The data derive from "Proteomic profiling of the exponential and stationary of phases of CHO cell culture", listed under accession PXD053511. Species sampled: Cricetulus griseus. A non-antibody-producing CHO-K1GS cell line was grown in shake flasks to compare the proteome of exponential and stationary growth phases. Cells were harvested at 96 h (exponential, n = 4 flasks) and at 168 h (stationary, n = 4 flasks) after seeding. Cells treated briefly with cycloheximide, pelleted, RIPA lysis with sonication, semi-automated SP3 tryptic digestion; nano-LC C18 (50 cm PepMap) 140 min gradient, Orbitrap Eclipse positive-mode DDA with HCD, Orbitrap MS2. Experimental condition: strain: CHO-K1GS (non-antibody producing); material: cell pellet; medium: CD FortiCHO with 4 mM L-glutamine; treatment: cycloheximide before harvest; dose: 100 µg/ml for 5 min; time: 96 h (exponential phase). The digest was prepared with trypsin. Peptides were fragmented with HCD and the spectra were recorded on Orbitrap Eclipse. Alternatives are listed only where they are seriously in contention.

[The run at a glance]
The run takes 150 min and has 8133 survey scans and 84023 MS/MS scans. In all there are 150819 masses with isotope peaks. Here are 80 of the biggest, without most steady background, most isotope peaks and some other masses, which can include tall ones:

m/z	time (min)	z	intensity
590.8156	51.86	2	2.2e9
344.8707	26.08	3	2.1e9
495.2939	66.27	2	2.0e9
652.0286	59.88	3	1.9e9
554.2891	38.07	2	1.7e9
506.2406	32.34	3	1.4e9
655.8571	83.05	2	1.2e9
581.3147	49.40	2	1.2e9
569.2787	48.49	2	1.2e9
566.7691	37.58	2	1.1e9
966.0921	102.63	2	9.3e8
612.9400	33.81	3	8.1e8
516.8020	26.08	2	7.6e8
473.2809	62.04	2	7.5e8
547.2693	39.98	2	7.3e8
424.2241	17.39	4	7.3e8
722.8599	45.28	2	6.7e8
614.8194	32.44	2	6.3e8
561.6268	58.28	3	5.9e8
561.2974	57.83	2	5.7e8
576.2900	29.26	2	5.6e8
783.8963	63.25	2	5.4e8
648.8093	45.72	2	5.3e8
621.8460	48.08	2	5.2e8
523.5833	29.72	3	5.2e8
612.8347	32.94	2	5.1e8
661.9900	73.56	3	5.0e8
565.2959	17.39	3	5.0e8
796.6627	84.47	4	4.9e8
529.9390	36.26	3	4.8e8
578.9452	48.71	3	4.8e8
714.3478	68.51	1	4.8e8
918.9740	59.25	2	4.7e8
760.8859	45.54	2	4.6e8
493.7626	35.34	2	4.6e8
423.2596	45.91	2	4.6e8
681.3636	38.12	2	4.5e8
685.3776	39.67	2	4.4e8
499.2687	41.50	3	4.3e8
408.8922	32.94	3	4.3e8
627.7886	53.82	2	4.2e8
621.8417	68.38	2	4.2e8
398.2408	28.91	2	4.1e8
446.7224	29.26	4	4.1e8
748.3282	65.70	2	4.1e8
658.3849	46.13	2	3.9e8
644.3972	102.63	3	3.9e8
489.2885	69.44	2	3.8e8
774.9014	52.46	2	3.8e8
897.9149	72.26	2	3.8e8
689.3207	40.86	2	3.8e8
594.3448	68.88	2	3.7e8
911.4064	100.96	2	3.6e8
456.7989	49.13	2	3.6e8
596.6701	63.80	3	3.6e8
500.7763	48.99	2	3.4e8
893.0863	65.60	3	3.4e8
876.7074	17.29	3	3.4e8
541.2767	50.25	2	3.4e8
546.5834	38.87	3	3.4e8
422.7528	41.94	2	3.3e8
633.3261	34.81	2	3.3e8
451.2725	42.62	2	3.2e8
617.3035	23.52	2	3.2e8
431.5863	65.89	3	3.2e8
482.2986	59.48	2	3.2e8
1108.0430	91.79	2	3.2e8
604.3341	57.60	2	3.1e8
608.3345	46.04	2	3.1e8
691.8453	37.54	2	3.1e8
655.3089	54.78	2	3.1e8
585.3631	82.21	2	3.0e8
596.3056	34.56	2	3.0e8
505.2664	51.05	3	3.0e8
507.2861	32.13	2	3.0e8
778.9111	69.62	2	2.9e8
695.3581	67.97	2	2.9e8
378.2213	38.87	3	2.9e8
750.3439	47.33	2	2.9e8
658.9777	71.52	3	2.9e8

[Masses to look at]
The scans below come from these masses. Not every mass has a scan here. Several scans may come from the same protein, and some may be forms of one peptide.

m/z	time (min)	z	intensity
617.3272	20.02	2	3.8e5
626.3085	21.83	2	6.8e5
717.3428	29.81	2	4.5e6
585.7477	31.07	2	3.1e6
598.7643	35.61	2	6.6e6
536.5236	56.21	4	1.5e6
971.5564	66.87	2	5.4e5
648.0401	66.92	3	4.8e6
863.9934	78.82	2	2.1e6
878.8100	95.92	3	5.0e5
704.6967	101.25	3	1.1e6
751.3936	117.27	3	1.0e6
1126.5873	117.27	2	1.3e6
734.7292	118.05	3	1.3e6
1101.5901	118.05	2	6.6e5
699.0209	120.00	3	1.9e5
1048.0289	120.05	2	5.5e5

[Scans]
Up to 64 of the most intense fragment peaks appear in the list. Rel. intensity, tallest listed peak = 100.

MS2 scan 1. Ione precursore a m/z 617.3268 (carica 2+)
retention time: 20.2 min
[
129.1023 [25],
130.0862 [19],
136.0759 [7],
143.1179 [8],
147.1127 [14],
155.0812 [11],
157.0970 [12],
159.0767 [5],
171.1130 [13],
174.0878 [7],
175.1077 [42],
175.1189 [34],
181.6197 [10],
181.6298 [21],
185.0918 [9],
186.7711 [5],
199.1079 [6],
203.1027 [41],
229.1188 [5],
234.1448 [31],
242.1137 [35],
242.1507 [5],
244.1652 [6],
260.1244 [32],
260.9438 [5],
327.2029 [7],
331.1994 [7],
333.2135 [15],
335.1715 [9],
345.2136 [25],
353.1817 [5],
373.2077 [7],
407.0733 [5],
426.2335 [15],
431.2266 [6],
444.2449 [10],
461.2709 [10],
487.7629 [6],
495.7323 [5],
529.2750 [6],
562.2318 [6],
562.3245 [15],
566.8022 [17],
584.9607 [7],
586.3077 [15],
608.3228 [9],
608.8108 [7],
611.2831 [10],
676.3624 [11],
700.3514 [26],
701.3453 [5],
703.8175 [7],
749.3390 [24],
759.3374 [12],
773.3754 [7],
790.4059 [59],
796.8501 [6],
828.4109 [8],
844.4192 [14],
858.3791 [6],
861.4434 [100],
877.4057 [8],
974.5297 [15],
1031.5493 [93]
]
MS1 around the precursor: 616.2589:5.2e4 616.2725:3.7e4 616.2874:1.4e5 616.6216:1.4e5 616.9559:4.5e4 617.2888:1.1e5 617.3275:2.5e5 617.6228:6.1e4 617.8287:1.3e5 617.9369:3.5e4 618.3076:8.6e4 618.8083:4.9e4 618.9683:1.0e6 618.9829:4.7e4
Assignment: TTGLANNTQVSK - confident, 99%
Fragment assignments: 147.1127 is y1, 234.1448 is y2, 333.2135 is y3, 461.2709 is y4, 562.3245 is y5, 676.3624 is y6, 790.4059 is y7, 861.4434 is y8, 431.2266 is y8(2+), 974.5297 is y9, 487.7629 is y9(2+), 1031.5493 is y10, 566.8022 is y11(2+), 203.1027 is b2, 260.1244 is b3, 373.2077 is b4, 444.2449 is b5, 773.3754 is b8, 129.1023 is y1-H2O, 130.0862 is y1-NH3, 844.4192 is y8-NH3, 185.0918 is b2-H2O, 242.1137 is b3-H2O, 426.2335 is b5-H2O, 175.1077 is a2, 345.2136 is a4, 608.3228 is precursor-H2O(2+), 608.8108 is precursor-NH3(2+), 143.1179 is internal-GL-CO, 159.0767 is internal-TG, 171.1130 is internal-GL, 242.1507 is internal-GLA

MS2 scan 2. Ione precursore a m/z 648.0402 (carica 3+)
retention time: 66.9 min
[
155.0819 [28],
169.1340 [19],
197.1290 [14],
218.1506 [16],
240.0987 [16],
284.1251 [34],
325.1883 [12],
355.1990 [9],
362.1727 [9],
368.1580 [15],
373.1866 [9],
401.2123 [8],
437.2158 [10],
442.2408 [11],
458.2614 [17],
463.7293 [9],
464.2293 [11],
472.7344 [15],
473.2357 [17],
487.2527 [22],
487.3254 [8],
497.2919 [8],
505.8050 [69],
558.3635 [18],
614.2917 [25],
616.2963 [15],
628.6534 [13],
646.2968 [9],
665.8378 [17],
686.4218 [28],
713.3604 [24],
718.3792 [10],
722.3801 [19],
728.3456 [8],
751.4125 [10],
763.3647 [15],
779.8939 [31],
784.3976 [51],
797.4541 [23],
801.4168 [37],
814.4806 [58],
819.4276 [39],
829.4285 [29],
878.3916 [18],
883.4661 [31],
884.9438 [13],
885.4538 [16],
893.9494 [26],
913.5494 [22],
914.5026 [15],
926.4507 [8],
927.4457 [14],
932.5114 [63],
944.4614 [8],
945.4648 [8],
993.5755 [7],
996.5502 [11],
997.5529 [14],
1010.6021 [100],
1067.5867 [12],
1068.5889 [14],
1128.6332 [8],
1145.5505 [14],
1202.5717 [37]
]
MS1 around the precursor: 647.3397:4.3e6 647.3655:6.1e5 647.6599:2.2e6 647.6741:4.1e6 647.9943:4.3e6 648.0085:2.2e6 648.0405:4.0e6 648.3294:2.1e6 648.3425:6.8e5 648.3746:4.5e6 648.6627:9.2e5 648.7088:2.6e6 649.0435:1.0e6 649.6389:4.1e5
Assignment: SKLEPYTLPVQQANLIK - confident, 99%
Fragment assignments: 487.3254 is y4, 558.3635 is y5, 686.4218 is y6, 814.4806 is y7, 913.5494 is y8, 1010.6021 is y9, 505.8050 is y9(2+), 458.2614 is b4, 718.3792 is b6, 819.4276 is b7, 932.5114 is b8, 1128.6332 is b10, 797.4541 is y7-NH3, 993.5755 is y9-NH3, 497.2919 is y9-NH3(2+), 801.4168 is b7-H2O, 401.2123 is b7-H2O(2+), 914.5026 is b8-H2O, 169.1340 is internal-PV-CO, 197.1290 is internal-PV, 325.1883 is internal-PVQ, 362.1727 is internal-PYT
Looks chimeric with: QQQFNVQALVAVGDHASK, charge 3, m/z 647.34; its peaks: 442.2408 is y4, 614.2917 is y6, 646.2968 is b5, 713.3604 is y7, 784.3976 is y8, 883.4661 is y9, 944.4614 is b8, 996.5502 is y10, 1067.5867 is y11

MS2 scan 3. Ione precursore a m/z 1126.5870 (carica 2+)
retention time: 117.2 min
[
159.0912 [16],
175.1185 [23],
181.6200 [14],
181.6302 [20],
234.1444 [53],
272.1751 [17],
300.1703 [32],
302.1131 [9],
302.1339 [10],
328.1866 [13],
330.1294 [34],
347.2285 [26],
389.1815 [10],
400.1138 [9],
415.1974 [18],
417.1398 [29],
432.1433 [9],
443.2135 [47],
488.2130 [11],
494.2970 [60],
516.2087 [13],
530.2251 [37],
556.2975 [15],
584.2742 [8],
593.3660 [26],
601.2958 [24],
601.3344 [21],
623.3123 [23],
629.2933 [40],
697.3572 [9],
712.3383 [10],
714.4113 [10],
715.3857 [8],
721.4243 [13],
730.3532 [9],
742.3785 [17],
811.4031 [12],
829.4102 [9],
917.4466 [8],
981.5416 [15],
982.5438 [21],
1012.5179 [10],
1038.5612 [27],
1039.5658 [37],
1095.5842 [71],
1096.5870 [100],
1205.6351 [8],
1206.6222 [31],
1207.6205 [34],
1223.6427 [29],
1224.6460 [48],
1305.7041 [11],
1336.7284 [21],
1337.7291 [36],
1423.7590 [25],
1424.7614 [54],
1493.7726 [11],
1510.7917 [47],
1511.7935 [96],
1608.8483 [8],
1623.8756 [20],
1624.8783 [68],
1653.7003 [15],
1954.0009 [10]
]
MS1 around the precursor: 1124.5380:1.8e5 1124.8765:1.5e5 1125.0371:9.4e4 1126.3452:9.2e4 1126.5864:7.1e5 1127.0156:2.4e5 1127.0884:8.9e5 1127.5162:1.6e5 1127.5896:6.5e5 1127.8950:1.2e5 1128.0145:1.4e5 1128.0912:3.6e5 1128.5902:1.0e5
Assignment: LWDDVLSSLQGGPYQVFLSK - confident, 99%
Fragment assignments: 234.1444 is y2, 347.2285 is y3, 494.2970 is y4, 593.3660 is y5, 721.4243 is y6, 981.5416 is y8, 1038.5612 is y9, 1095.5842 is y10, 1223.6427 is y11, 1336.7284 is y12, 1423.7590 is y13, 1510.7917 is y14, 1623.8756 is y15, 300.1703 is b2, 415.1974 is b3, 530.2251 is b4, 629.2933 is b5, 742.3785 is b6, 829.4102 is b7, 1205.6351 is y11-H2O, 1206.6222 is y11-NH3, 1493.7726 is y14-NH3, 811.4031 is b7-H2O, 272.1751 is a2, 601.2958 is a5, 302.1131 is internal-WD, 328.1866 is internal-DVL, 330.1294 is internal-DDV, 389.1815 is internal-PYQ, 417.1398 is internal-WDD, 443.2135 is internal-DDVL, 516.2087 is internal-WDDV, 159.0912 is W immonium, 1207.6205 is y11-NH3 13C

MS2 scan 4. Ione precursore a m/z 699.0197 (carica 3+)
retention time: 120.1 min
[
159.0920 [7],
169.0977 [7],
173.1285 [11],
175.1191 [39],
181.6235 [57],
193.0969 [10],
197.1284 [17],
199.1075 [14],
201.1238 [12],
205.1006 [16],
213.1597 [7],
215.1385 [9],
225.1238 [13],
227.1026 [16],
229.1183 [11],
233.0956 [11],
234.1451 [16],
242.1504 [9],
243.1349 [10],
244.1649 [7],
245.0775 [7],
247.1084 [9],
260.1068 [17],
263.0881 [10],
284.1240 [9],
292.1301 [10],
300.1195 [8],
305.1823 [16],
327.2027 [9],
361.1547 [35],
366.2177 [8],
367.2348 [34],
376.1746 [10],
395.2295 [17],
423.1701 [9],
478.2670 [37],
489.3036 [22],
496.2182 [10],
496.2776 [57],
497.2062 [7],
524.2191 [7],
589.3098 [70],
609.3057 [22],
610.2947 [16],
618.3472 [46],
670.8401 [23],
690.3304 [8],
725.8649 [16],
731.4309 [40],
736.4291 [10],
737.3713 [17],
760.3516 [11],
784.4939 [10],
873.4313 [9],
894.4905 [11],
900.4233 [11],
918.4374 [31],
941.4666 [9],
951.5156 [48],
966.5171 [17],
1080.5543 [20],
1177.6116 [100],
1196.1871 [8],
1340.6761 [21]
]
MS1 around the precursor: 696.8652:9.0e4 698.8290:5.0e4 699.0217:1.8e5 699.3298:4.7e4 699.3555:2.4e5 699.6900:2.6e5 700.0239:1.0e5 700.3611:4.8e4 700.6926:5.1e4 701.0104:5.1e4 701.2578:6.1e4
Assignment: [-17.0265]-QLGLTMQYPEGYLEALASK - confident, 99%
Fragment assignments: 234.1451 is y2, 305.1823 is y3, 489.3036 is y5, 618.3472 is y6, 731.4309 is y7, 366.2177 is y7(2+), 894.4905 is y8, 951.5156 is y9, 1080.5543 is y10, 1177.6116 is y11, 589.3098 is y11(2+), 1340.6761 is y12, 670.8401 is y12(2+), 225.1238 is b2, 395.2295 is b4, 496.2776 is b5, 918.4374 is b8, 201.1238 is y4-NH3(2+), 725.8649 is y13-H2O(2+), 478.2670 is b5-H2O, 609.3057 is b6-H2O, 610.2947 is b6-NH3, 737.3713 is b7-H2O, 900.4233 is b8-H2O, 197.1284 is a2, 367.2348 is a4, 199.1075 is internal-PE-CO, 205.1006 is internal-TM-CO, 215.1385 is internal-LT, 227.1026 is internal-PE, 233.0956 is internal-TM, 243.1349 is internal-LE, 260.1068 is internal-MQ, 284.1240 is internal-PEG, 292.1301 is internal-QY, 361.1547 is internal-TMQ, 423.1701 is internal-MQY, 524.2191 is internal-TMQY

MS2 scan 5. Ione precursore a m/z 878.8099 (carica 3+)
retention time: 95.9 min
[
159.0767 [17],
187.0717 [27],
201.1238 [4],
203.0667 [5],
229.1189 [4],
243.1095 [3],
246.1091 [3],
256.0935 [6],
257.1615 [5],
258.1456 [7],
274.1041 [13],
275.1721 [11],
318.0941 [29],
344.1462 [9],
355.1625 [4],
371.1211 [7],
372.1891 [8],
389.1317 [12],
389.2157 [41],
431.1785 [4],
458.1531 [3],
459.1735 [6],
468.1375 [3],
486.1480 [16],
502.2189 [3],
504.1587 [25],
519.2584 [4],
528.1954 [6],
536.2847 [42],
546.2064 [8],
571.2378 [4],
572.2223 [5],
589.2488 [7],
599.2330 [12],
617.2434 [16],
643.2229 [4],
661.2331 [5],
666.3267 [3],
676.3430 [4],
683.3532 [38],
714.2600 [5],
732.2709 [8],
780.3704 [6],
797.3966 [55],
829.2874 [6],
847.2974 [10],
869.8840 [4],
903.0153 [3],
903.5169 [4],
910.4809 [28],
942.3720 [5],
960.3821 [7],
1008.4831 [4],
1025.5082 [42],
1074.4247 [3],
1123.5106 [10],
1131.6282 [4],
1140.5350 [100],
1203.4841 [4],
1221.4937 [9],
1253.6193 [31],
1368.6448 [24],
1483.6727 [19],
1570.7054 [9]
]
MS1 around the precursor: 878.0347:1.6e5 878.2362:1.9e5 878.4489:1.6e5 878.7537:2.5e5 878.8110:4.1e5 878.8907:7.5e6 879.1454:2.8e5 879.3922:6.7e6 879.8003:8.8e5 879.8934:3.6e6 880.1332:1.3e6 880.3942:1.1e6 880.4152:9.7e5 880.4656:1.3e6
Assignment: GSEVEDLVLLDEESRPLNLPPALK via the M+1 peak - tentative, 50%
Fragment assignments: 903.0153 is y16(2+), 274.1041 is b3, 502.2189 is b5, 617.2434 is b6, 256.0935 is b3-H2O, 355.1625 is b4-H2O, 599.2330 is b6-H2O, 246.1091 is a3, 589.2488 is a6, 903.5169 is y16(2+) 13C

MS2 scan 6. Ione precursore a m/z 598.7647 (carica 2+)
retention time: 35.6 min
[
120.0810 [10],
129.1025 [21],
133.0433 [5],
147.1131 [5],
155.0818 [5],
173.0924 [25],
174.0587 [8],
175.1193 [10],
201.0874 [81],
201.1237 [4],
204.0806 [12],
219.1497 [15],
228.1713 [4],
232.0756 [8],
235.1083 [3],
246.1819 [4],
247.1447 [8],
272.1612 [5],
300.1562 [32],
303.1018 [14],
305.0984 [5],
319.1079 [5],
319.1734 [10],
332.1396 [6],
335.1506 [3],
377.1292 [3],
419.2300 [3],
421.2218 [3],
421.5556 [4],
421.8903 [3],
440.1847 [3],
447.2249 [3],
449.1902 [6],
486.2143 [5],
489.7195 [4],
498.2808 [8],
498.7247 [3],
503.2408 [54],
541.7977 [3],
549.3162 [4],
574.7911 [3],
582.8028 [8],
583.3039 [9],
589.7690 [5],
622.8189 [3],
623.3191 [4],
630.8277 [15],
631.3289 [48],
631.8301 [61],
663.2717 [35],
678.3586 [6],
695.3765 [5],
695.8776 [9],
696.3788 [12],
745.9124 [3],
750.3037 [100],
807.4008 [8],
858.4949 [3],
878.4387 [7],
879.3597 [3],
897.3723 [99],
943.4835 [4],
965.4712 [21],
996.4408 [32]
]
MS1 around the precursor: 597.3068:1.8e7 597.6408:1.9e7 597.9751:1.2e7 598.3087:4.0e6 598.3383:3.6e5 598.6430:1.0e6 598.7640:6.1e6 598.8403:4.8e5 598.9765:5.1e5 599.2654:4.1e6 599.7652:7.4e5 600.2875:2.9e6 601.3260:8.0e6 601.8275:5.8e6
Assignment: AEVFSC[+57.0215]PAC[+57.0215]R - confident, 99%
Fragment assignments: 175.1193 is y1, 335.1506 is y2, 503.2408 is y4, 663.2717 is y5, 332.1396 is y5(2+), 750.3037 is y6, 897.3723 is y7, 449.1902 is y7(2+), 996.4408 is y8, 498.7247 is y8(2+), 201.0874 is b2, 300.1562 is b3, 447.2249 is b4, 486.2143 is y4-NH3, 879.3597 is y7-H2O, 440.1847 is y7-H2O(2+), 489.7195 is y8-H2O(2+), 173.0924 is a2, 272.1612 is a3, 419.2300 is a4, 204.0806 is internal-AC[+57.0215]-CO, 219.1497 is internal-VF-CO, 232.0756 is internal-AC[+57.0215], 235.1083 is internal-FS, 247.1447 is internal-VF, 120.0810 is F immonium, 133.0433 is C(cam) immonium

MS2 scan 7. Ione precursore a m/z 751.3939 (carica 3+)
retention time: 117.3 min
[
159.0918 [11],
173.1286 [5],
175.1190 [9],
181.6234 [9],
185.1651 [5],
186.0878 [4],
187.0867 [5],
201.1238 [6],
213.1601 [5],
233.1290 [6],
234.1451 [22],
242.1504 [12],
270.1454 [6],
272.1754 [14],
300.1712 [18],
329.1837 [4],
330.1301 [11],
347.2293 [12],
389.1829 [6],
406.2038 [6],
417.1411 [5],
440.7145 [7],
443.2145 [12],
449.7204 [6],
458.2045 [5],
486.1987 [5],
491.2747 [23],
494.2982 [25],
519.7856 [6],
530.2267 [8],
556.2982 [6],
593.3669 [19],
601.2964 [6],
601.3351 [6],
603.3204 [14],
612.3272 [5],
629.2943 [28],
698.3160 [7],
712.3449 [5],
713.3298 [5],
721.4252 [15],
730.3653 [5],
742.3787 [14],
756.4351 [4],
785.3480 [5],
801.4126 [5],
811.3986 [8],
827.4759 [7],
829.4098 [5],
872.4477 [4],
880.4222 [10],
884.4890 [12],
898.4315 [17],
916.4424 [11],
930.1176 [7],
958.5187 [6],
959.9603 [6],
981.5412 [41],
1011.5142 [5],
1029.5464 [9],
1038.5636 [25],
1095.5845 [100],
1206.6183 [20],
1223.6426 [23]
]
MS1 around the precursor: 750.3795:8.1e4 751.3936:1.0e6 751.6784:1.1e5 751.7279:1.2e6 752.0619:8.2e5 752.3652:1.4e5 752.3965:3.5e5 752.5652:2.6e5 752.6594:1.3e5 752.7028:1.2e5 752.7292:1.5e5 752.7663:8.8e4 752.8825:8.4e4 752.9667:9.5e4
Same neutral mass as scan 3, at another charge and at about the same time. Recurring here: that scan's y3, y4, y5, y6, y8, y9, y10 and y11.
Assignment: LWDDVLSSLQGGPYQVFLSK - confident, 99%
Fragment assignments: 234.1451 is y2, 347.2293 is y3, 494.2982 is y4, 593.3669 is y5, 721.4252 is y6, 884.4890 is y7, 981.5412 is y8, 491.2747 is y8(2+), 1038.5636 is y9, 519.7856 is y9(2+), 1095.5845 is y10, 1223.6426 is y11, 612.3272 is y11(2+), 300.1712 is b2, 530.2267 is b4, 629.2943 is b5, 742.3787 is b6, 829.4098 is b7, 916.4424 is b8, 1206.6183 is y11-NH3, 603.3204 is y11-H2O(2+), 811.3986 is b7-H2O, 898.4315 is b8-H2O, 1011.5142 is b9-H2O, 272.1754 is a2, 601.2964 is a5, 801.4126 is a7, 173.1286 is internal-LS-CO, 185.1651 is internal-VL-CO, 186.0878 is internal-QG, 201.1238 is internal-LS, 213.1601 is internal-VL, 242.1504 is internal-LQ, 329.1837 is internal-SLQ, 330.1301 is internal-DDV, 389.1829 is internal-PYQ, 417.1411 is internal-WDD, 443.2145 is internal-DDVL, 159.0918 is W immonium

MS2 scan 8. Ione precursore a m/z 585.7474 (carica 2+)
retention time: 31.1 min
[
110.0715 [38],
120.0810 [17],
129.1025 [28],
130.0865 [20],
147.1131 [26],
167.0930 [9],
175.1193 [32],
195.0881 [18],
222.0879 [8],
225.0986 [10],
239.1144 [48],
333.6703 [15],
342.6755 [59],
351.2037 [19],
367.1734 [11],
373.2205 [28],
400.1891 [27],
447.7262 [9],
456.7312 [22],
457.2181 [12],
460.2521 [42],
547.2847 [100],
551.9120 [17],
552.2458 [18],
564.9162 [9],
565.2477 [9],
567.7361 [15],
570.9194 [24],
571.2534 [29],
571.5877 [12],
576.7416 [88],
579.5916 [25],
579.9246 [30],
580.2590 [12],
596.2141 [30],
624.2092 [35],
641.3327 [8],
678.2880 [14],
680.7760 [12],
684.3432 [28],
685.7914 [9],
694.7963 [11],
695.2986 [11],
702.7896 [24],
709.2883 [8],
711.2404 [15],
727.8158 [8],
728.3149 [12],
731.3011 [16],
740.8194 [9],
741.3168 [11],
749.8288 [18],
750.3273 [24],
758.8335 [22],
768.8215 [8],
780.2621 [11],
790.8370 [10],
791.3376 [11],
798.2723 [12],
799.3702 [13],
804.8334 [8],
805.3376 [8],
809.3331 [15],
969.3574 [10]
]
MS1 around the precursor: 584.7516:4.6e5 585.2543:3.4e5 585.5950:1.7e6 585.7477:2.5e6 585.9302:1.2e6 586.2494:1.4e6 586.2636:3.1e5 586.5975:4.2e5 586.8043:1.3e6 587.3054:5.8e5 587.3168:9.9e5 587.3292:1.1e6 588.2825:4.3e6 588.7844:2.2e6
Assignment: C[+39.9949]DLDHSSPTR - leaning, 75%
Fragment assignments: 175.1193 is y1, 373.2205 is y3, 460.2521 is y4, 547.2847 is y5, 684.3432 is y6, 342.6755 is y6(2+), 799.3702 is y7, 400.1891 is y7(2+), 456.7312 is y8(2+), 624.2092 is b5, 711.2404 is b6, 798.2723 is b7, 333.6703 is y6-H2O(2+), 447.7262 is y8-H2O(2+), 780.2621 is b7-H2O, 596.2141 is a5, 576.7416 is precursor-H2O(2+), 225.0986 is internal-HS, 110.0715 is H immonium

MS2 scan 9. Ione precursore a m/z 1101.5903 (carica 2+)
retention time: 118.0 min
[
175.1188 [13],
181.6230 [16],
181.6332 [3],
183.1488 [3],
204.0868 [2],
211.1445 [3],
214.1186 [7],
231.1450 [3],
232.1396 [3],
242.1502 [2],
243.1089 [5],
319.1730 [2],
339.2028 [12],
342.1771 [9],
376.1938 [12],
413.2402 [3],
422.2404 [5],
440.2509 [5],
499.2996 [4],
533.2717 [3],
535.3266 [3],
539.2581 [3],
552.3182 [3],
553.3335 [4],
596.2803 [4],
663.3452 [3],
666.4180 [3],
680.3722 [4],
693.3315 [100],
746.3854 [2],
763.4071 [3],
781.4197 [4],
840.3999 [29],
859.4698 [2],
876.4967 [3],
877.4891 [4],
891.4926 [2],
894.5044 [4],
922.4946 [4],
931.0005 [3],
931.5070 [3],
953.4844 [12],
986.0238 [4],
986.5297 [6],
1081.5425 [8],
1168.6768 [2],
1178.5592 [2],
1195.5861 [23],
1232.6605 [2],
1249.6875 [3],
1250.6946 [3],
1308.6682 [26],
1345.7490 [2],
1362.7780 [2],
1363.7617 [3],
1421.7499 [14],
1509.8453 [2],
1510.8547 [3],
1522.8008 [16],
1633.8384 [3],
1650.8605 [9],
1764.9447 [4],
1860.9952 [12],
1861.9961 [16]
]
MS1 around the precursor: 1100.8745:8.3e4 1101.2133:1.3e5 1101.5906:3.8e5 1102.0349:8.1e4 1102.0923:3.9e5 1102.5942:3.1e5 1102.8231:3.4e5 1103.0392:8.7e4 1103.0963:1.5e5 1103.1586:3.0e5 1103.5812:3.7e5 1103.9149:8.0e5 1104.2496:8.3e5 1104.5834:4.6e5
Assignment: VNQPLQTILNQLFPGYGSGR - confident, 99%
Fragment assignments: 175.1188 is y1, 232.1396 is y2, 319.1730 is y3, 376.1938 is y4, 539.2581 is y5, 596.2803 is y6, 693.3315 is y7, 840.3999 is y8, 953.4844 is y9, 1081.5425 is y10, 1195.5861 is y11, 1308.6682 is y12, 1421.7499 is y13, 1522.8008 is y14, 1650.8605 is y15, 1860.9952 is y17, 931.0005 is y17(2+), 214.1186 is b2, 342.1771 is b3, 552.3182 is b5, 680.3722 is b6, 781.4197 is b7, 894.5044 is b8, 1249.6875 is b11, 1362.7780 is b12, 1509.8453 is b13, 1178.5592 is y11-NH3, 1633.8384 is y15-NH3, 922.4946 is y17-NH3(2+), 986.0238 is y18-H2O(2+), 663.3452 is b6-NH3, 763.4071 is b7-H2O, 876.4967 is b8-H2O, 1232.6605 is b11-NH3, 1345.7490 is b12-NH3, 183.1488 is internal-PL-CO, 211.1445 is internal-PL, 242.1502 is internal-LQ, 243.1089 is internal-NQ, 339.2028 is internal-QPL, 440.2509 is internal-PLQT, 553.3335 is internal-PLQTI, 666.4180 is internal-PLQTIL, 931.5070 is y17(2+) 13C, 986.5297 is y18-H2O(2+) 13C, 1250.6946 is b11 13C, 1510.8547 is b13 13C, 1861.9961 is y17 13C

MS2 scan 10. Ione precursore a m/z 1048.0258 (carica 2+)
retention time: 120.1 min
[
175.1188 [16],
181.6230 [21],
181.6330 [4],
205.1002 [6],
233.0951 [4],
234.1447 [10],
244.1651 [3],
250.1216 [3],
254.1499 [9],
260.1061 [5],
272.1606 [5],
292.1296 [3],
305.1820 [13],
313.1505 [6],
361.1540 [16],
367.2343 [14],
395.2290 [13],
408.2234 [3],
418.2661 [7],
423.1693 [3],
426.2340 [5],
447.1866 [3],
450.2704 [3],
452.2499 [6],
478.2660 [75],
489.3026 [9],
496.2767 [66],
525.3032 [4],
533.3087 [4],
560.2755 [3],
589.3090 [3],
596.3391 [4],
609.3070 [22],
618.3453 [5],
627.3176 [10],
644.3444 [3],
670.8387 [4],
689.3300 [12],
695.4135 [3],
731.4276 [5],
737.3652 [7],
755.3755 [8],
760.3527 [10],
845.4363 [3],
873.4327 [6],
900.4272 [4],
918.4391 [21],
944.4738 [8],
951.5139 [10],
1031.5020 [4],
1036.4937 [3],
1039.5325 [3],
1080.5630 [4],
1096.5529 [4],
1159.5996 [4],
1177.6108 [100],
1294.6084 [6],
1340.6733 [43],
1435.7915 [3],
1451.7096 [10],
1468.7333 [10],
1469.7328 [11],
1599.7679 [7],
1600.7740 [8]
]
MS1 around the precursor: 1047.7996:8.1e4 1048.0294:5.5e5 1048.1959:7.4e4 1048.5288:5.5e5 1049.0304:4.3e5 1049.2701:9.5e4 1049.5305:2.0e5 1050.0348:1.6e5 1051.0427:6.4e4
The same neutral mass as scan 4, at another charge and at about the same time. Recurring here: scan 4's y6, y7, y9, y10, y11, y11(2+), y12 and y12(2+).
Assignment: [-17.0265]-QLGLTMQYPEGYLEALASK - confident, 99%
Fragment assignments: 234.1447 is y2, 305.1820 is y3, 418.2661 is y4, 489.3026 is y5, 618.3453 is y6, 731.4276 is y7, 951.5139 is y9, 1080.5630 is y10, 1177.6108 is y11, 589.3090 is y11(2+), 1340.6733 is y12, 670.8387 is y12(2+), 1468.7333 is y13, 1599.7679 is y14, 395.2290 is b4, 496.2767 is b5, 627.3176 is b6, 755.3755 is b7, 918.4391 is b8, 1159.5996 is y11-H2O, 1451.7096 is y13-NH3, 478.2660 is b5-H2O, 609.3070 is b6-H2O, 737.3652 is b7-H2O, 900.4272 is b8-H2O, 254.1499 is a3, 367.2343 is a4, 205.1002 is internal-TM-CO, 233.0951 is internal-TM, 260.1061 is internal-MQ, 272.1606 is internal-GLT, 292.1296 is internal-QY, 361.1540 is internal-TMQ, 423.1693 is internal-MQY, 447.1866 is internal-YPEG, 560.2755 is internal-PEGYL, 1469.7328 is y13 13C, 1600.7740 is y14 13C

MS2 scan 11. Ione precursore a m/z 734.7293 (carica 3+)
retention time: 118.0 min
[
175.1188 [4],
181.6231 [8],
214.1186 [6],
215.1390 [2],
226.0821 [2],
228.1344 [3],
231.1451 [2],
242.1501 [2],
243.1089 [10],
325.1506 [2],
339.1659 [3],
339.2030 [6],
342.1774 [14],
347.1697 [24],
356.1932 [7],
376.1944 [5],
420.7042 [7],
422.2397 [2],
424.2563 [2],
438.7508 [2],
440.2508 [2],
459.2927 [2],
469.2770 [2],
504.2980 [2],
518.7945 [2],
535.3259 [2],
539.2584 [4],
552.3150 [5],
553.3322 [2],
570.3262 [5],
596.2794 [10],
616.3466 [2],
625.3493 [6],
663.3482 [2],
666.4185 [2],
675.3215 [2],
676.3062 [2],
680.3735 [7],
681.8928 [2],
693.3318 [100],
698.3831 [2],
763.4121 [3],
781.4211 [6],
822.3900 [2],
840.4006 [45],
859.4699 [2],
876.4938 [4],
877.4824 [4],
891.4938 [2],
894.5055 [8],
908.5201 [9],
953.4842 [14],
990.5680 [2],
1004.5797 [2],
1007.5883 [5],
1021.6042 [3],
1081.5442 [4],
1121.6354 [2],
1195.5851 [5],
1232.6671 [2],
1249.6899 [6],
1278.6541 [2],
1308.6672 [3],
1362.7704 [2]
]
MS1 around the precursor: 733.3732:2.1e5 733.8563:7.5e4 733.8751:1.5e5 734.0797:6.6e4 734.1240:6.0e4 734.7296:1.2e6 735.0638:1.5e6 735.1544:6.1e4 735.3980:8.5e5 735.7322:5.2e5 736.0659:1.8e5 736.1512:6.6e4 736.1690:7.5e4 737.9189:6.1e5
The same neutral mass as scan 9, in a different charge state and at about the same time. The peaks in common include scan 9's y5, y6, y7, y8, y9, y10, y11 and y12.
Assignment: VNQPLQTILNQLFPGYGSGR - confident, 99%
Fragment assignments: 175.1188 is y1, 376.1944 is y4, 539.2584 is y5, 596.2794 is y6, 693.3318 is y7, 347.1697 is y7(2+), 840.4006 is y8, 420.7042 is y8(2+), 953.4842 is y9, 1081.5442 is y10, 1195.5851 is y11, 1308.6672 is y12, 214.1186 is b2, 342.1774 is b3, 552.3150 is b5, 680.3735 is b6, 781.4211 is b7, 894.5055 is b8, 1007.5883 is b9, 1121.6354 is b10, 1249.6899 is b11, 1362.7704 is b12, 675.3215 is y7-H2O, 676.3062 is y7-NH3, 822.3900 is y8-H2O, 325.1506 is b3-NH3, 663.3482 is b6-NH3, 763.4121 is b7-H2O, 876.4938 is b8-H2O, 877.4824 is b8-NH3, 990.5680 is b9-NH3, 1232.6671 is b11-NH3, 215.1390 is internal-TI, 228.1344 is internal-LN, 242.1501 is internal-LQ, 243.1089 is internal-NQ, 339.2030 is internal-QPL, 356.1932 is internal-LNQ, 440.2508 is internal-PLQT, 469.2770 is internal-ILNQ, 553.3322 is internal-PLQTI, 666.4185 is internal-PLQTIL

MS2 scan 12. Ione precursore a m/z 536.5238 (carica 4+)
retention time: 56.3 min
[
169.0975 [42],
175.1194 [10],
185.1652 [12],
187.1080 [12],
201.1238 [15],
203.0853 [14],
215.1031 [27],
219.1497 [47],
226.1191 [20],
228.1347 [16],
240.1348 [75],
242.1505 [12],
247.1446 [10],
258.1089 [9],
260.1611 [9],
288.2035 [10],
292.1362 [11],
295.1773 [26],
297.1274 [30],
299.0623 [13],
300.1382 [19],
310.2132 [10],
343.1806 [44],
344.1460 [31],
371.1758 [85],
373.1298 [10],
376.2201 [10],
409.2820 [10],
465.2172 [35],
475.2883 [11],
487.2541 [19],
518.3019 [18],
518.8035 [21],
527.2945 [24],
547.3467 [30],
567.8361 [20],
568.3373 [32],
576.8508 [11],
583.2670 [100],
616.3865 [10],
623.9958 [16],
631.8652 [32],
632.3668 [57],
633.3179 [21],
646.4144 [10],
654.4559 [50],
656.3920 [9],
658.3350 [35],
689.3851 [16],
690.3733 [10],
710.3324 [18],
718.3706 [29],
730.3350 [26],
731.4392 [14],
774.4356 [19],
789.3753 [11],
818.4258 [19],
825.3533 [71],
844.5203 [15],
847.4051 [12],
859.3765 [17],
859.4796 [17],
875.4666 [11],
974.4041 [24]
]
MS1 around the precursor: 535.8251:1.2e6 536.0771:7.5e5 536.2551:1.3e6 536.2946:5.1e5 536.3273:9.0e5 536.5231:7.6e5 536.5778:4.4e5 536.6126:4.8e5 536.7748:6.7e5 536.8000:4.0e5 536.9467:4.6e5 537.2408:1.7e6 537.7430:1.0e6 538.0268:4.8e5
Assignment: ASDPEAPDKHGSASFVSSLLK - tentative, 60%
Fragment assignments: 547.3467 is y5, 646.4144 is y6, 623.9958 is y18(3+)

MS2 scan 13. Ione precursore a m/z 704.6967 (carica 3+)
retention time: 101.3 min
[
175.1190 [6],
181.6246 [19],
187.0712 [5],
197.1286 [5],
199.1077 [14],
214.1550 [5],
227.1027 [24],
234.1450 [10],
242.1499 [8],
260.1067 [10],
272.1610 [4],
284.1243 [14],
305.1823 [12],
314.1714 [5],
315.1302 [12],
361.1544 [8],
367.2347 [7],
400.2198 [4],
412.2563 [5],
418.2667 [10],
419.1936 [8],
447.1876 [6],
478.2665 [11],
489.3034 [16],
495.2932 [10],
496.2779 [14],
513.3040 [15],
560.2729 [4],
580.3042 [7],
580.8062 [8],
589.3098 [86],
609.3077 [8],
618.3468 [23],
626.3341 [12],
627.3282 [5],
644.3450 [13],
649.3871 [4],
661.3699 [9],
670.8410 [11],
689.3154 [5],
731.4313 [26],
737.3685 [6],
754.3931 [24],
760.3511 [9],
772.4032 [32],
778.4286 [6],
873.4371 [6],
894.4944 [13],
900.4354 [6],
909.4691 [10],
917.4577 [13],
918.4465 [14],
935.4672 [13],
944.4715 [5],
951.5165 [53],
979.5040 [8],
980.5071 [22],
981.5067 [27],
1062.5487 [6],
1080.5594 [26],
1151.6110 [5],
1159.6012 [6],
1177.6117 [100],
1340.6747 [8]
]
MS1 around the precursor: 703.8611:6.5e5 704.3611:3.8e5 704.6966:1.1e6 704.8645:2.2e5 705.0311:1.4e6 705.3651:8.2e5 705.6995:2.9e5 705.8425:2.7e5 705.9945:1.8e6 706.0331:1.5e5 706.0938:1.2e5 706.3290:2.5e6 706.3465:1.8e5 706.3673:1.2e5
Compared with scan 4, the neutral mass is about 17.03 Da heavier. Recurring here: scan 4's y7, y8, y9, y10, y11, y11(2+), y12 and y12(2+). Shifted by that mass: scan 4's b2 to 242.1499, b4 to 412.2563, b5 to 513.3040, b8 to 935.4672.
Assignment: QLGLTMQYPEGYLEALASK - confident, 99%
Fragment assignments: 234.1450 is y2, 305.1823 is y3, 418.2667 is y4, 489.3034 is y5, 618.3468 is y6, 731.4313 is y7, 894.4944 is y8, 951.5165 is y9, 1080.5594 is y10, 1177.6117 is y11, 589.3098 is y11(2+), 1340.6747 is y12, 670.8410 is y12(2+), 242.1499 is b2, 412.2563 is b4, 513.3040 is b5, 644.3450 is b6, 772.4032 is b7, 935.4672 is b8, 1062.5487 is y10-H2O, 1159.6012 is y11-H2O, 580.3042 is y11-H2O(2+), 495.2932 is b5-H2O, 496.2779 is b5-NH3, 626.3341 is b6-H2O, 754.3931 is b7-H2O, 917.4577 is b8-H2O, 918.4465 is b8-NH3, 214.1550 is a2, 187.0712 is internal-EG, 199.1077 is internal-PE-CO, 227.1027 is internal-PE, 260.1067 is internal-MQ, 272.1610 is internal-GLT, 284.1243 is internal-PEG, 314.1714 is internal-LEA, 361.1544 is internal-TMQ, 447.1876 is internal-YPEG, 560.2729 is internal-PEGYL, 689.3154 is internal-PEGYLE, 580.8062 is y11-H2O(2+) 13C

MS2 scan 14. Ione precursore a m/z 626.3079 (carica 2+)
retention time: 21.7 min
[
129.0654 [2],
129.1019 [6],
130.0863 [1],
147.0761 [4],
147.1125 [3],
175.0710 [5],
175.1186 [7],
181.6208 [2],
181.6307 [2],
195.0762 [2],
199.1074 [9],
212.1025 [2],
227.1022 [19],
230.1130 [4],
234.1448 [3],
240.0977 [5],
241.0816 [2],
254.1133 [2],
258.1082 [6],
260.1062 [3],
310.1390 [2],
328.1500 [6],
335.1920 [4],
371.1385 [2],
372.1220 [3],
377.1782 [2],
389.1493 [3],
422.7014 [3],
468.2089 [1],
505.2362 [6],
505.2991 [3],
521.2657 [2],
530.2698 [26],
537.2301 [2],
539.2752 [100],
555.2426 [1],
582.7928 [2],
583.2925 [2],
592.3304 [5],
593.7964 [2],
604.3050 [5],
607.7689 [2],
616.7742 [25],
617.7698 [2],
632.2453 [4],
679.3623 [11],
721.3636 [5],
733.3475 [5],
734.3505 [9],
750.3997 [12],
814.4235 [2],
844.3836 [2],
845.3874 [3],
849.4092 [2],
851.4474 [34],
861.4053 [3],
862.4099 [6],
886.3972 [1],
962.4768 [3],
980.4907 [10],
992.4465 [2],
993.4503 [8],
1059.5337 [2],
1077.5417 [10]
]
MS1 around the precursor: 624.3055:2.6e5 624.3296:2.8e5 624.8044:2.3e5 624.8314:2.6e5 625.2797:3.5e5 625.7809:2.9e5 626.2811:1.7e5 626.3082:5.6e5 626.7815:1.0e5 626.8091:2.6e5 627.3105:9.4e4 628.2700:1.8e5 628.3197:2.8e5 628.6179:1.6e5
Assignment: SSPETASSGLTSK - confident, 99%
Fragment assignments: 147.1125 is y1, 234.1448 is y2, 335.1920 is y3, 505.2991 is y5, 592.3304 is y6, 679.3623 is y7, 750.3997 is y8, 851.4474 is y9, 980.4907 is y10, 1077.5417 is y11, 539.2752 is y11(2+), 582.7928 is y12(2+), 175.0710 is b2, 129.1019 is y1-H2O, 130.0863 is y1-NH3, 962.4768 is y10-H2O, 1059.5337 is y11-H2O, 530.2698 is y11-H2O(2+), 254.1133 is b3-H2O, 555.2426 is b6-H2O, 147.0761 is a2, 199.1074 is internal-PE-CO, 227.1022 is internal-PE, 310.1390 is internal-PET-H2O, 328.1500 is internal-PET, 583.2925 is y12(2+) 13C

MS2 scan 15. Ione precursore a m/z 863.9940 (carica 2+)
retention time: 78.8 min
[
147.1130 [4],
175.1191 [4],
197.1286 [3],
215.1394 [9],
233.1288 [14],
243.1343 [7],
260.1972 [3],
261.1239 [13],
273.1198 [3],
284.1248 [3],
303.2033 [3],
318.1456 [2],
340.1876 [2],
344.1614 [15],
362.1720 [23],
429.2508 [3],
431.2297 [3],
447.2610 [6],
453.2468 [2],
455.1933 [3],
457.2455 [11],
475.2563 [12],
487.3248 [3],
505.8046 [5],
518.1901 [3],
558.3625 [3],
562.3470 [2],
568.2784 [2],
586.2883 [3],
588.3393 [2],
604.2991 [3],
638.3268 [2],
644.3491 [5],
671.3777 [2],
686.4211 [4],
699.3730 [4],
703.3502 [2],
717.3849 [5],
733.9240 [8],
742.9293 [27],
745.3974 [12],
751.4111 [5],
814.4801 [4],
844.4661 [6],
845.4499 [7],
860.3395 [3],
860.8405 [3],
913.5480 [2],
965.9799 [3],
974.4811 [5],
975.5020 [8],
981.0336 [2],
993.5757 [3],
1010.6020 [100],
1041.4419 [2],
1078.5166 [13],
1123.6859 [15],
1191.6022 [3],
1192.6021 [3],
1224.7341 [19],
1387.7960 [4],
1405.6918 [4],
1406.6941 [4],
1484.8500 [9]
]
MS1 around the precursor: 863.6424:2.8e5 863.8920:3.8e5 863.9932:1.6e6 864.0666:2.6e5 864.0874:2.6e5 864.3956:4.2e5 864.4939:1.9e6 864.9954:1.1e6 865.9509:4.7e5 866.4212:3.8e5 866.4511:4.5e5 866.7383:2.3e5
Relative to scan 2, this peptide measures about 215.13 Da lighter. Shared peaks include scan 2's y4, y5, y6, y7, y8, y9 and y9(2+). Moved by the same mass: that scan's b4 to 243.1343 (b2 here), b7 to 604.2991 (b5 here), b8 to 717.3849 (b6 here).
Assignment: LEPYTLPVQQANLIK - confident, 99%
Fragment assignments: 147.1130 is y1, 260.1972 is y2, 487.3248 is y4, 558.3625 is y5, 686.4211 is y6, 814.4801 is y7, 913.5480 is y8, 1010.6020 is y9, 505.8046 is y9(2+), 1123.6859 is y10, 562.3470 is y10(2+), 1224.7341 is y11, 1387.7960 is y12, 1484.8500 is y13, 742.9293 is y13(2+), 243.1343 is b2, 340.1876 is b3, 604.2991 is b5, 717.3849 is b6, 993.5757 is y9-NH3, 733.9240 is y13-H2O(2+), 586.2883 is b5-H2O, 699.3730 is b6-H2O, 215.1394 is a2, 197.1286 is internal-PV, 233.1288 is internal-PY-CO, 261.1239 is internal-PY, 344.1614 is internal-PYT-H2O, 362.1720 is internal-PYT, 453.2468 is internal-PVQQ, 475.2563 is internal-PYTL, 638.3268 is internal-PVQQAN, 671.3777 is internal-PYTLPV

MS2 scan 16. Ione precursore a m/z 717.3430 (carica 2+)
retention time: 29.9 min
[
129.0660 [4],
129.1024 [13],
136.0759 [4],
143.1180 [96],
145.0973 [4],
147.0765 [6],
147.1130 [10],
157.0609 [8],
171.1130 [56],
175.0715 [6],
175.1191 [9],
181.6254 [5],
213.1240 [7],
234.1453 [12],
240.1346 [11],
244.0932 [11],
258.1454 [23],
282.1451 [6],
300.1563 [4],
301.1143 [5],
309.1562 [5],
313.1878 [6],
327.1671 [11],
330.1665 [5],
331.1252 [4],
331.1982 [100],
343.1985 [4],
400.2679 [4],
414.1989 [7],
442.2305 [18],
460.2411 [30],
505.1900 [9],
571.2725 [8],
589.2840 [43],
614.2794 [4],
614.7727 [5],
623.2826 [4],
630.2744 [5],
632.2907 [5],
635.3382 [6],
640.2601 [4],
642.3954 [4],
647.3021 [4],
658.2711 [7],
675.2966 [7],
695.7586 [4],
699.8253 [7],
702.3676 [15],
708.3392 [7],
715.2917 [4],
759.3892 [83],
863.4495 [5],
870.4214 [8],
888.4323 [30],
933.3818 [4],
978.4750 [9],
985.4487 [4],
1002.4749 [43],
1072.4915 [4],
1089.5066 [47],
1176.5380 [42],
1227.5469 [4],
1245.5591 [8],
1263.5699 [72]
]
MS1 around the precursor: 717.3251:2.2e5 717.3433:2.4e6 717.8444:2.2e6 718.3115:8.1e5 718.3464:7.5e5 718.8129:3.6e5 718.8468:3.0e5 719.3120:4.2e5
Assignment: GISSSNEGIEEPSK - confident, 99%
Fragment assignments: 147.1130 is y1, 234.1453 is y2, 331.1982 is y3, 460.2411 is y4, 589.2840 is y5, 702.3676 is y6, 759.3892 is y7, 888.4323 is y8, 1002.4749 is y9, 1089.5066 is y10, 1176.5380 is y11, 1263.5699 is y12, 632.2907 is y12(2+), 171.1130 is b2, 258.1454 is b3, 675.2966 is b7, 129.1024 is y1-H2O, 313.1878 is y3-H2O, 442.2305 is y4-H2O, 571.2725 is y5-H2O, 870.4214 is y8-H2O, 985.4487 is y9-NH3, 1245.5591 is y12-H2O, 623.2826 is y12-H2O(2+), 240.1346 is b3-H2O, 327.1671 is b4-H2O, 414.1989 is b5-H2O, 658.2711 is b7-NH3, 715.2917 is b8-NH3, 143.1180 is a2, 647.3021 is a7, 708.3392 is precursor-H2O(2+), 147.0765 is internal-SS-CO, 157.0609 is internal-SS-H2O, 175.0715 is internal-SS, 244.0932 is internal-NE, 282.1451 is internal-EGI-H2O, 300.1563 is internal-EGI, 301.1143 is internal-NEG, 331.1252 is internal-SNE

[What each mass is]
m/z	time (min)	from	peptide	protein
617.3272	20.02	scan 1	TTGLANNTQVSK	E3 ubiquitin-protein ligase UHRF (A0A061I1Z0)
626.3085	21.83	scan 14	SSPETASSGLTSK	Cdkn2aip
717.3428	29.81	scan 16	GISSSNEGIEEPSK	Cdkn2aip
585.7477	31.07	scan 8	C[+39.9949]DLDHSSPTR (uncertain)	E3 ubiquitin-protein ligase UHRF (A0A061I1Z0), if the peptide is right
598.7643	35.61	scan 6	AEVFSC[+57.0215]PAC[+57.0215]R	E3 ubiquitin-protein ligase UHRF (A0A061I1Z0)
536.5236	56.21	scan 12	ASDPEAPDKHGSASFVSSLLK (uncertain)	Cdkn2aip, if the peptide is right
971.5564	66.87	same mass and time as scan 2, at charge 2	SKLEPYTLPVQQANLIK	E3 ubiquitin-protein ligase UHRF (A0A061I1Z0)
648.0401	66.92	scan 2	SKLEPYTLPVQQANLIK	E3 ubiquitin-protein ligase UHRF (A0A061I1Z0)
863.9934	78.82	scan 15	LEPYTLPVQQANLIK	E3 ubiquitin-protein ligase UHRF (A0A061I1Z0)
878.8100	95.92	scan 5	GSEVEDLVLLDEESRPLNLPPALK via the M+1 peak (uncertain)	Cdkn2aip, if the peptide is right
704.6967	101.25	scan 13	QLGLTMQYPEGYLEALASK	E3 ubiquitin-protein ligase UHRF (A0A061I1Z0)
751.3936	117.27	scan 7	LWDDVLSSLQGGPYQVFLSK	E3 ubiquitin-protein ligase UHRF (A0A061I1Z0)
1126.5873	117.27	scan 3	LWDDVLSSLQGGPYQVFLSK	E3 ubiquitin-protein ligase UHRF (A0A061I1Z0)
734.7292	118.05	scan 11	VNQPLQTILNQLFPGYGSGR	E3 ubiquitin-protein ligase UHRF (A0A061I1Z0)
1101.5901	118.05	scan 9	VNQPLQTILNQLFPGYGSGR	E3 ubiquitin-protein ligase UHRF (A0A061I1Z0)
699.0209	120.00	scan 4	[-17.0265]-QLGLTMQYPEGYLEALASK	E3 ubiquitin-protein ligase UHRF (A0A061I1Z0)
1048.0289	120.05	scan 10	[-17.0265]-QLGLTMQYPEGYLEALASK	E3 ubiquitin-protein ligase UHRF (A0A061I1Z0)

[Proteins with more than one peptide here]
- Scans 1, 2, 3, 4, 6, 7, 9, 10, 11, 13 and 15: 7 peptides of E3 ubiquitin-protein ligase UHRF (H671_5g15174, A0A061I1Z0). These scans cover residues 640-658, 685-696, 698-714, 722-741, 778-787 and 798-817 of its 1620 residues. Scan 8 may belong here too.
- Scans 14 and 16: 2 peptides of CDKN2A-interacting protein isoform X3 (Cdkn2aip, A0A9J7EYW8). These scans cover residues 123-136 and 298-310 of its 569 residues. Scans 5 and 12 may belong here too.